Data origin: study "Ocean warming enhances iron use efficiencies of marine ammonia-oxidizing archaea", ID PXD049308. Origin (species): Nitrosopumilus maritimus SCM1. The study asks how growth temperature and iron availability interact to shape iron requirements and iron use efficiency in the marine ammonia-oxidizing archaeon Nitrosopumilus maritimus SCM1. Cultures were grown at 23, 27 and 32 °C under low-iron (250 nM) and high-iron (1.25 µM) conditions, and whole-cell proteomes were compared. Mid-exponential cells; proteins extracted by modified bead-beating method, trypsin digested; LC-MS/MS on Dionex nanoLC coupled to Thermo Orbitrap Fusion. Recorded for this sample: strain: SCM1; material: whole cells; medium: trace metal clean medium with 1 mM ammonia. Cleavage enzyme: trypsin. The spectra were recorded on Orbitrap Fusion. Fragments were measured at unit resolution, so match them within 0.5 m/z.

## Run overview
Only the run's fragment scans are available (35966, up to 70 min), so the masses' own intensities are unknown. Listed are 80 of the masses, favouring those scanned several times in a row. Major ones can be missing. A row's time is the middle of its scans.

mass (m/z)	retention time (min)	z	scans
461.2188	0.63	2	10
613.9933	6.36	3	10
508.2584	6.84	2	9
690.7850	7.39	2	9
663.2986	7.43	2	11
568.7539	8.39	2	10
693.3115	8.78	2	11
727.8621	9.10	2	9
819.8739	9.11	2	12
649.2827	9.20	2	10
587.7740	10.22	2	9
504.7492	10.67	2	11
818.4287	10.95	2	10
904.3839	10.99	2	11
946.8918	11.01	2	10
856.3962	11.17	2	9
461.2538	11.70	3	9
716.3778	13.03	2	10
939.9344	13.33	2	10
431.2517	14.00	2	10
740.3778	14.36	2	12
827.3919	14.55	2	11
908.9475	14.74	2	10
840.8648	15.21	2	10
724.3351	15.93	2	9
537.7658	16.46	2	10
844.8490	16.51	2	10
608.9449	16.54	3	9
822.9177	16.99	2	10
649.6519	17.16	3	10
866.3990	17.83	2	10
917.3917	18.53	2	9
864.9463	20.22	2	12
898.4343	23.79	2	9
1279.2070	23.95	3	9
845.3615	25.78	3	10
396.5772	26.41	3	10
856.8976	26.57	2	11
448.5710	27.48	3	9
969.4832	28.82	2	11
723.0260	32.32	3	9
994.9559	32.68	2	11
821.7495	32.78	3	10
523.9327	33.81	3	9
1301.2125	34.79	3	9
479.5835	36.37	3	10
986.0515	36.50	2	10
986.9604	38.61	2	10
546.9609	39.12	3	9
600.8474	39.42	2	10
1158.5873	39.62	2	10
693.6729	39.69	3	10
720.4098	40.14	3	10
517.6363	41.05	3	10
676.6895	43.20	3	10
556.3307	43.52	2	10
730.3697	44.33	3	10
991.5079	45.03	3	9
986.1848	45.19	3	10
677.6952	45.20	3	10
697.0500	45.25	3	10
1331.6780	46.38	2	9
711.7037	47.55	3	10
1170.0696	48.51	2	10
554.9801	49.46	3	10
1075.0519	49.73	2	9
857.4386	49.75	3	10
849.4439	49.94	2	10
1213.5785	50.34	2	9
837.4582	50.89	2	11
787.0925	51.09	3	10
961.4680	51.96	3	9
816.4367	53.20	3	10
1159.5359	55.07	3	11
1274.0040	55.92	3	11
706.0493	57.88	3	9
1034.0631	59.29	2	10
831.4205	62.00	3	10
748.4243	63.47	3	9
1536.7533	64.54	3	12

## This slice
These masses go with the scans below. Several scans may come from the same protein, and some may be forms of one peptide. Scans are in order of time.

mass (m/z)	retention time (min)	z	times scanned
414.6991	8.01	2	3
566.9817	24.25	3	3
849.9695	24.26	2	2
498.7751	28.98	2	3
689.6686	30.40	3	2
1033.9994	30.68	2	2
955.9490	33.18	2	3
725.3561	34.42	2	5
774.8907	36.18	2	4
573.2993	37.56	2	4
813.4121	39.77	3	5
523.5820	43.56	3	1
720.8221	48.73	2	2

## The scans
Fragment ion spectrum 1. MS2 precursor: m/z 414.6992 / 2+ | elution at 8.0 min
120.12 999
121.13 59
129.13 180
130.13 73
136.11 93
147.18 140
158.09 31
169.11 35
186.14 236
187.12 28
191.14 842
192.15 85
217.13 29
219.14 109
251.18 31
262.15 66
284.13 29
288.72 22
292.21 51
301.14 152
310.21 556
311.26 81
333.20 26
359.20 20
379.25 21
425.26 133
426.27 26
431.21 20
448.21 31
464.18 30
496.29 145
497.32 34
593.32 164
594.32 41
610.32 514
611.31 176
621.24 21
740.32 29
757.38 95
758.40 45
Best candidate: AFNADYK
Conf.: confident
From: Sulfotransferase (Nmar_0166, A9A1U1)
Peak labels:
147.18 → y1
310.21 → y2
425.26 → y3
496.29 → y4
610.32 → y5
757.38 → y6
379.25 → y6^2
219.14 → b2
333.20 → b3
129.13 → y1-H2O
292.21 → y2-H2O
593.32 → y5-NH3
740.32 → y6-NH3
191.14 → a2
120.12 → immonium F
136.11 → immonium Y
426.27 → y3 iso1
497.32 → y4 iso1
594.32 → y5-NH3 iso1
611.31 → y5 iso1
758.40 → y6 iso1

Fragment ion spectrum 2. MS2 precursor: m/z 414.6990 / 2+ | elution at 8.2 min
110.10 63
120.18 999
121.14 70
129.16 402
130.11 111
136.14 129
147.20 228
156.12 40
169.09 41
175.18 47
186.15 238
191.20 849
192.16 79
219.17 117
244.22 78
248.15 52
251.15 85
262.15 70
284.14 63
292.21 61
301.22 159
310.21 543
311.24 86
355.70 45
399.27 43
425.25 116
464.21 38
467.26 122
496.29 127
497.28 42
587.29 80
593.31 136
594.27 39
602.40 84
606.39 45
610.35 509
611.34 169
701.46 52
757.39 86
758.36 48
The same precursor as scan 1 and at about the same time. Recurring here: scan 1's b2, y1, y2, y3, y4, y5 and y6.
Best candidate: AFNADYK
Conf.: confident
From: Sulfotransferase (Nmar_0166, A9A1U1)
Peak labels:
147.20 → y1
310.21 → y2
425.25 → y3
496.29 → y4
610.35 → y5
757.39 → y6
219.17 → b2
129.16 → y1-H2O
292.21 → y2-H2O
593.31 → y5-NH3
191.20 → a2
120.18 → immonium F
136.14 → immonium Y
497.28 → y4 iso1
594.27 → y5-NH3 iso1
611.34 → y5 iso1
758.36 → y6 iso1

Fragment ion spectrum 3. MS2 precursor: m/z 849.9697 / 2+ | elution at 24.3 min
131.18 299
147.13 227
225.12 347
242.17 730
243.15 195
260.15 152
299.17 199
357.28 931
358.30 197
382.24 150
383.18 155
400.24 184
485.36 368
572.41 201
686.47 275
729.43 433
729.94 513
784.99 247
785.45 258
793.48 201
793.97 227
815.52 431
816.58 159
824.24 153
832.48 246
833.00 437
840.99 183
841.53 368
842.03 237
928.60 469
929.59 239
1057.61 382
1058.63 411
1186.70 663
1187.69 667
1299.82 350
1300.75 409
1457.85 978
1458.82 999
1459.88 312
Best candidate: LQGTLEEIENSKPLK
Conf.: confident
From: Sulfotransferase (Nmar_0166, A9A1U1)
Peak labels:
147.13 → y1
260.15 → y2
357.28 → y3
485.36 → y4
572.41 → y5
686.47 → y6
815.52 → y7
928.60 → y8
1057.61 → y9
1186.70 → y10
1299.82 → y11
1457.85 → y13
729.43 → y13^2
793.48 → y14^2
242.17 → b2
299.17 → b3
400.24 → b4
225.12 → b2-NH3
382.24 → b4-H2O
383.18 → b4-NH3
840.99 → precursor-H2O^2
358.30 → y3 iso1
816.58 → y7 iso1
929.59 → y8 iso1
1458.82 → y13 iso1

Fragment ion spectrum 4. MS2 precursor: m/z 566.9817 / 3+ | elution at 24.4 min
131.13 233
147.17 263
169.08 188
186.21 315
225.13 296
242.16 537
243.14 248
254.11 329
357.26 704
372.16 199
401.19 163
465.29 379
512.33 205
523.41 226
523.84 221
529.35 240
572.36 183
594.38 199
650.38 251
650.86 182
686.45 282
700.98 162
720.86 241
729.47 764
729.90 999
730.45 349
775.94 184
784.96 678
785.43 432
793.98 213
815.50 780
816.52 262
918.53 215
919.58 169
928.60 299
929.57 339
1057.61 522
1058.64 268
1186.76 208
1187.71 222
Same neutral mass as scan 3, in a different charge state and at about the same time. The peaks in common include scan 3's y3, y5, y6, y7, y8, y9, y10 and y13^2.
Best candidate: LQGTLEEIENSKPLK
Conf.: confident
From: Sulfotransferase (Nmar_0166, A9A1U1)
Peak labels:
147.17 → y1
357.26 → y3
572.36 → y5
686.45 → y6
815.50 → y7
928.60 → y8
1057.61 → y9
1186.76 → y10
650.38 → y11^2
700.98 → y12^2
729.47 → y13^2
242.16 → b2
225.13 → b2-NH3
529.35 → y9^2 or y14^3
816.52 → y7 iso1
1058.64 → y9 iso1

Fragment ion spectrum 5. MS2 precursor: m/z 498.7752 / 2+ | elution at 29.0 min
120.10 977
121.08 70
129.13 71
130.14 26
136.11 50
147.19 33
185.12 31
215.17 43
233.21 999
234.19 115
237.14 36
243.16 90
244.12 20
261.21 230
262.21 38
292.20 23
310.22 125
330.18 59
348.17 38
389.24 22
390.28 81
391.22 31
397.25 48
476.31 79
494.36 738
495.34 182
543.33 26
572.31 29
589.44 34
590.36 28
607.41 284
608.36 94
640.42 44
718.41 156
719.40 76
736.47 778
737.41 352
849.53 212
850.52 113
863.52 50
Best candidate: FLELPSYK
Conf.: confident
From: Sulfotransferase (Nmar_0166, A9A1U1)
Peak labels:
147.19 → y1
310.22 → y2
397.25 → y3
494.36 → y4
607.41 → y5
736.47 → y6
849.53 → y7
261.21 → b2
390.28 → b3
850.52 → b7
129.13 → y1-H2O
292.20 → y2-H2O
476.31 → y4-H2O
589.44 → y5-H2O
718.41 → y6-H2O
243.16 → b2-H2O
233.21 → a2
136.11 → immonium Y
391.22 → b3 iso1
495.34 → y4 iso1
608.36 → y5 iso1
737.41 → y6 iso1

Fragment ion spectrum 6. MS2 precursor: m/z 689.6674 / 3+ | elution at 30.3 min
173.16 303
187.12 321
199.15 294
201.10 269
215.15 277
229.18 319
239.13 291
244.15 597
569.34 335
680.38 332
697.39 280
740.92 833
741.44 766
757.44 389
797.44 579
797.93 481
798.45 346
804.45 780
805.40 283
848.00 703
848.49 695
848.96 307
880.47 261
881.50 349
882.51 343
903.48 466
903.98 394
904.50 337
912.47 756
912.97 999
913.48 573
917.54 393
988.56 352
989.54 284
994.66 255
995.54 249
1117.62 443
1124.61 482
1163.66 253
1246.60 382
Best candidate: SGVETLSFEEAINEEEKR
Conf.: confident
From: Sulfotransferase (Nmar_0166, A9A1U1)
Peak labels:
804.45 → y6
917.54 → y7
988.56 → y8
1117.62 → y9
1246.60 → y10
697.39 → y11^2
740.92 → y12^2
797.44 → y13^2
848.00 → y14^2
912.47 → y15^2
244.15 → b3
569.34 → b6-H2O
680.38 → b13-H2O^2
805.40 → y6 iso1
989.54 → y8 iso1

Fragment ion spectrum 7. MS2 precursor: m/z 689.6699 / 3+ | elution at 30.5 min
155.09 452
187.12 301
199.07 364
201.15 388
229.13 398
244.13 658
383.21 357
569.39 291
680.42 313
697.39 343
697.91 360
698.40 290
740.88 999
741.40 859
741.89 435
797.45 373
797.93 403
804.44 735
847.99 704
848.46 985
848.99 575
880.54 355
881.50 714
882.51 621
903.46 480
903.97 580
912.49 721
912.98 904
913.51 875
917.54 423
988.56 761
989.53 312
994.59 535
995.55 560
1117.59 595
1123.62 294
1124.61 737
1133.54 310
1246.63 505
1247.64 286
Same precursor as scan 6 and at about the same time. Shared peaks include that scan's y8, y9, y10, y11^2, y12^2, y13^2, y14^2 and y15^2.
Best candidate: SGVETLSFEEAINEEEKR
Conf.: confident
From: Sulfotransferase (Nmar_0166, A9A1U1)
Peak labels:
804.44 → y6
917.54 → y7
988.56 → y8
1117.59 → y9
1246.63 → y10
697.39 → y11^2
740.88 → y12^2
797.45 → y13^2
847.99 → y14^2
912.49 → y15^2
244.13 → b3
569.39 → b6-H2O
680.42 → b13-H2O^2
989.53 → y8 iso1
1247.64 → y10 iso1

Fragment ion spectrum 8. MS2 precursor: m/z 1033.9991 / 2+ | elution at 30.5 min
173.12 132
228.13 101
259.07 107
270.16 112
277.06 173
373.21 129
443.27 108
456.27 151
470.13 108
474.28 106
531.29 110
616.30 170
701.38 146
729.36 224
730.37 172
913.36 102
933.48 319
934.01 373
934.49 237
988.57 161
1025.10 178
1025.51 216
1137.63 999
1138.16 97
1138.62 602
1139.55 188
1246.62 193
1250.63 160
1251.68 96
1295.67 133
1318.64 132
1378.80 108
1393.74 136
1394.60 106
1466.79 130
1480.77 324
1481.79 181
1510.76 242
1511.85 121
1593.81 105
Best candidate: SGVETLSFEEAINEEEKR
Conf.: probable
From: Sulfotransferase (Nmar_0166, A9A1U1)
Peak labels:
988.57 → y8
1246.62 → y10
1393.74 → y11
1480.77 → y12
1593.81 → y13
373.21 → b4
474.28 → b5
456.27 → b5-H2O
1025.10 → precursor-H2O^2
1394.60 → y11 iso1
1481.79 → y12 iso1

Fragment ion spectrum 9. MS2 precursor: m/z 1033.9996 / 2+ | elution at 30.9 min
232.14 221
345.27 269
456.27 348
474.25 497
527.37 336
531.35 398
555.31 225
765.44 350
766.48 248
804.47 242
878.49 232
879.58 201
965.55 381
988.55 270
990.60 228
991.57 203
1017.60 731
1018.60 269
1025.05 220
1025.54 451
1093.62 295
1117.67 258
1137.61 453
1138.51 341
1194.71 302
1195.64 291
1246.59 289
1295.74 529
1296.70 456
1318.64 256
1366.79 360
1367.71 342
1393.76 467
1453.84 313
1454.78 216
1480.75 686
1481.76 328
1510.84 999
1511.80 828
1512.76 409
The same precursor as scan 8 and at about the same time. The peaks in common include scan 8's b5, y8, y10, y11 and y12.
Best candidate: SGVETLSFEEAINEEEKR
Conf.: probable
From: Sulfotransferase (Nmar_0166, A9A1U1)
Peak labels:
804.47 → y6
988.55 → y8
1117.67 → y9
1246.59 → y10
1393.76 → y11
1480.75 → y12
990.60 → y17^2
474.25 → b5
456.27 → b5-H2O
345.27 → a4
1025.05 → precursor-H2O^2
1481.76 → y12 iso1

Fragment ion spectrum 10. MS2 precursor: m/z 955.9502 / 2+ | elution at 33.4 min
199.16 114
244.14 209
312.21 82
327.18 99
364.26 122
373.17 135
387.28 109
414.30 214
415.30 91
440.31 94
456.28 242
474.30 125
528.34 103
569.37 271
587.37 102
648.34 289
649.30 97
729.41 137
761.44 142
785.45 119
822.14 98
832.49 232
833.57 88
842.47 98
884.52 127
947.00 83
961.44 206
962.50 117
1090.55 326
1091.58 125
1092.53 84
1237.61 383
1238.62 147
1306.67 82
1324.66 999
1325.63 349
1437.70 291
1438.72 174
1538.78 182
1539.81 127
Compared with scan 6, the neutral mass is about 156.09 Da lighter. The peaks in common include scan 6's b3. Moved by the same mass: scan 6's y6 to 648.34 (y5 here), y7 to 761.44 (y6 here), y8 to 832.49 (y7 here), y9 to 961.44 (y8 here), y10 to 1090.55 (y9 here).
Best candidate: SGVETLSFEEAINEEEK
Conf.: confident
From: Sulfotransferase (Nmar_0166, A9A1U1)
Peak labels:
648.34 → y5
761.44 → y6
832.49 → y7
961.44 → y8
1090.55 → y9
1237.61 → y10
1324.66 → y11
1437.70 → y12
1538.78 → y13
244.14 → b3
373.17 → b4
474.30 → b5
587.37 → b6
387.28 → y3-H2O
1306.67 → y11-H2O
456.28 → b5-H2O
569.37 → b6-H2O
947.00 → precursor-H2O^2
649.30 → y5 iso1
833.57 → y7 iso1
962.50 → y8 iso1
1091.58 → y9 iso1
1238.62 → y10 iso1
1325.63 → y11 iso1
1438.72 → y12 iso1
1539.81 → y13 iso1

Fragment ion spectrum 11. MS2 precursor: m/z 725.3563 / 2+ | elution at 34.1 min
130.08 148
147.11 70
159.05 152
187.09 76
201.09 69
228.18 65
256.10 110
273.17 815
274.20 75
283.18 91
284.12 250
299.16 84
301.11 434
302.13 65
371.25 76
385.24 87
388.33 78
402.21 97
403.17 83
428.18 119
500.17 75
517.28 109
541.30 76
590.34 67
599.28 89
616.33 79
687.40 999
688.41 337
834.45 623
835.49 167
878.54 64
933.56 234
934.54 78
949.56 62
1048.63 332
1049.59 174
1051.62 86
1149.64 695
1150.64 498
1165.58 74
Best candidate: NWTDVFPSDQIK
Conf.: confident
From: Sulfotransferase (Nmar_0166, A9A1U1)
Peak labels:
147.11 → y1
388.33 → y3
590.34 → y5
687.40 → y6
834.45 → y7
933.56 → y8
1048.63 → y9
1149.64 → y10
301.11 → b2
402.21 → b3
517.28 → b4
616.33 → b5
130.08 → y1-NH3
371.25 → y3-NH3
283.18 → b2-H2O
284.12 → b2-NH3
385.24 → b3-NH3
500.17 → b4-NH3
599.28 → b5-NH3
273.17 → a2
159.05 → immonium W
688.41 → y6 iso1
835.49 → y7 iso1
934.54 → y8 iso1
1049.59 → y9 iso1
1150.64 → y10 iso1

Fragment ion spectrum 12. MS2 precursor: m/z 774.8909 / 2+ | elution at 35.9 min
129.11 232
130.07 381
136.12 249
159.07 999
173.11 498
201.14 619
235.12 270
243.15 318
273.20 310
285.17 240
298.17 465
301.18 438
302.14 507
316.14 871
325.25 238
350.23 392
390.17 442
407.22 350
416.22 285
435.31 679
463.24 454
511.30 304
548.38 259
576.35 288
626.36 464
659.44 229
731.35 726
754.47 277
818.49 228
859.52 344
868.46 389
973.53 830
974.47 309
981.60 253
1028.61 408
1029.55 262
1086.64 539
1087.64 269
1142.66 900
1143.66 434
Best candidate: LSDFLNKPINWDS
Conf.: confident
From: Sulfotransferase (Nmar_0166, A9A1U1)
Peak labels:
407.22 → y3
731.35 → y6
859.52 → y7
973.53 → y8
1086.64 → y9
201.14 → b2
316.14 → b3
463.24 → b4
576.35 → b5
818.49 → b7
1028.61 → b9
1142.66 → b10
298.17 → b3-H2O
173.11 → a2
548.38 → a5
159.07 → immonium W
974.47 → y8 iso1
1029.55 → b9 iso1
1087.64 → y9 iso1
1143.66 → b10 iso1

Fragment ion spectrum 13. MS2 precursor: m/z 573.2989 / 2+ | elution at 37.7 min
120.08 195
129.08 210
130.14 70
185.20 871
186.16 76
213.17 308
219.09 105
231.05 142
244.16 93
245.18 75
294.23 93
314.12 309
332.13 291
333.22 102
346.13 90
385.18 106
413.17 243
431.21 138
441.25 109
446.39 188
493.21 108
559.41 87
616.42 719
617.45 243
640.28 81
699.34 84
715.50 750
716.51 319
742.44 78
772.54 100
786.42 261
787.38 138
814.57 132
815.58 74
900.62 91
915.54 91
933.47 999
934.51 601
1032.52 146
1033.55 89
Best candidate: IVFSEEFFK
Conf.: confident
From: Sulfotransferase (Nmar_0166, A9A1U1)
Peak labels:
294.23 → y2
441.25 → y3
699.34 → y5
786.42 → y6
933.47 → y7
1032.52 → y8
213.17 → b2
129.08 → y1-H2O
185.20 → a2
332.13 → a3
120.08 → immonium F
787.38 → y6 iso1
934.51 → y7 iso1
1033.55 → y8 iso1

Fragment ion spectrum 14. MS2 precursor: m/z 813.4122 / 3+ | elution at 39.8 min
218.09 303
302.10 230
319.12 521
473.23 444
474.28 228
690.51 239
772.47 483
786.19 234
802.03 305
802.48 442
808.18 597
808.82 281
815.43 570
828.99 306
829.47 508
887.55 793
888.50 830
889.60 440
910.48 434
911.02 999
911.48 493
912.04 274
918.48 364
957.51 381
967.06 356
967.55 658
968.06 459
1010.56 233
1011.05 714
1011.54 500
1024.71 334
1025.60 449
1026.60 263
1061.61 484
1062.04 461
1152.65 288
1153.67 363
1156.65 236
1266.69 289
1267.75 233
Best candidate: C[+57.0215]GTTSLYNYLIQHPQILSSSR
Conf.: probable
From: Sulfotransferase (Nmar_0166, A9A1U1)
Peak labels:
887.55 → y8
1024.71 → y9
1152.65 → y10
910.48 → y15^2
218.09 → b2
319.12 → b3

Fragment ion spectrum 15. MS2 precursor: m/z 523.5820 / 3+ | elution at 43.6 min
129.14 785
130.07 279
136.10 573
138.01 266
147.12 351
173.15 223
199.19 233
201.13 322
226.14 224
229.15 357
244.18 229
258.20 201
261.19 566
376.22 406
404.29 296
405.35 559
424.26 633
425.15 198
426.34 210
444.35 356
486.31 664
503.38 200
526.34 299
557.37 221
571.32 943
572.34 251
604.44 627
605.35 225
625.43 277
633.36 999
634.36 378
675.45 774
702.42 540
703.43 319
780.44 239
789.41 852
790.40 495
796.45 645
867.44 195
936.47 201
Best candidate: KEPMFFSMFYNK
Conf.: confident
From: Sulfotransferase (Nmar_0166, A9A1U1)
Peak labels:
147.12 → y1
261.19 → y2
424.26 → y3
571.32 → y4
702.42 → y5
789.41 → y6
936.47 → y7
258.20 → b2
486.31 → b4
633.36 → b5
780.44 → b6
867.44 → b7
129.14 → y1-H2O
136.10 → immonium Y
425.15 → y3 iso1
572.34 → y4 iso1
634.36 → b5 iso1
703.43 → y5 iso1
790.40 → y6 iso1

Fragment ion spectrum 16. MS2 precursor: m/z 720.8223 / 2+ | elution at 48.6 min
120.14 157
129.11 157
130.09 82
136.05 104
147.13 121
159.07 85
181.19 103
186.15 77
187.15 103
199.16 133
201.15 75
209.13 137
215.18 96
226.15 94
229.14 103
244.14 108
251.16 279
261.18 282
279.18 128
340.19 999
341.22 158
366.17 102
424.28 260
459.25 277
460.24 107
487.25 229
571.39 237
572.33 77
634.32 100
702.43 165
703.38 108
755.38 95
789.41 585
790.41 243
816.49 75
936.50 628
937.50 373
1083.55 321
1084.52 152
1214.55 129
Compared with scan 15, this peptide measures about 128.09 Da lighter. Shared peaks include that scan's y1, y2, y3, y4, y5, y6 and y7.
Best candidate: EPMFFSMFYNK
Conf.: confident
From: Sulfotransferase (Nmar_0166, A9A1U1)
Peak labels:
147.13 → y1
261.18 → y2
424.28 → y3
571.39 → y4
702.43 → y5
789.41 → y6
936.50 → y7
1083.55 → y8
1214.55 → y9
129.11 → y1-H2O
244.14 → y2-NH3
209.13 → b2-H2O
340.19 → b3-H2O
487.25 → b4-H2O
634.32 → b5-H2O
199.16 → a2
120.14 → immonium F
136.05 → immonium Y
572.33 → y4 iso1
790.41 → y6 iso1
937.50 → y7 iso1
1084.52 → y8 iso1

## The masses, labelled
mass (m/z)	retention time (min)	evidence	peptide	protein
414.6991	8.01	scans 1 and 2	AFNADYK	Sulfotransferase (A9A1U1)
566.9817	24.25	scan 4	LQGTLEEIENSKPLK	Sulfotransferase (A9A1U1)
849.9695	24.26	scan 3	LQGTLEEIENSKPLK	Sulfotransferase (A9A1U1)
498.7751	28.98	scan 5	FLELPSYK	Sulfotransferase (A9A1U1)
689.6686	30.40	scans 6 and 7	SGVETLSFEEAINEEEKR	Sulfotransferase (A9A1U1)
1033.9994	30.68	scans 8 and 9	SGVETLSFEEAINEEEKR	Sulfotransferase (A9A1U1)
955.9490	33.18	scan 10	SGVETLSFEEAINEEEK	Sulfotransferase (A9A1U1)
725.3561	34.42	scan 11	NWTDVFPSDQIK	Sulfotransferase (A9A1U1)
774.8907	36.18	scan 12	LSDFLNKPINWDS	Sulfotransferase (A9A1U1)
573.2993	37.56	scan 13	IVFSEEFFK	Sulfotransferase (A9A1U1)
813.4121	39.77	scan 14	C[+57.0215]GTTSLYNYLIQHPQILSSSR	Sulfotransferase (A9A1U1)
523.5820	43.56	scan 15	KEPMFFSMFYNK	Sulfotransferase (A9A1U1)
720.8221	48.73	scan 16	EPMFFSMFYNK	Sulfotransferase (A9A1U1)

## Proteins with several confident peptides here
- Scans 1, 2, 3, 4, 5, 6, 7, 8, 9, 10, 11, 12, 13, 14, 15 and 16: 11 peptides of Sulfotransferase (Nmar_0166, A9A1U1). These scans cover residues 39-71, 138-170, 203-223, 235-242, 248-254 and 283-295 of its 295 residues.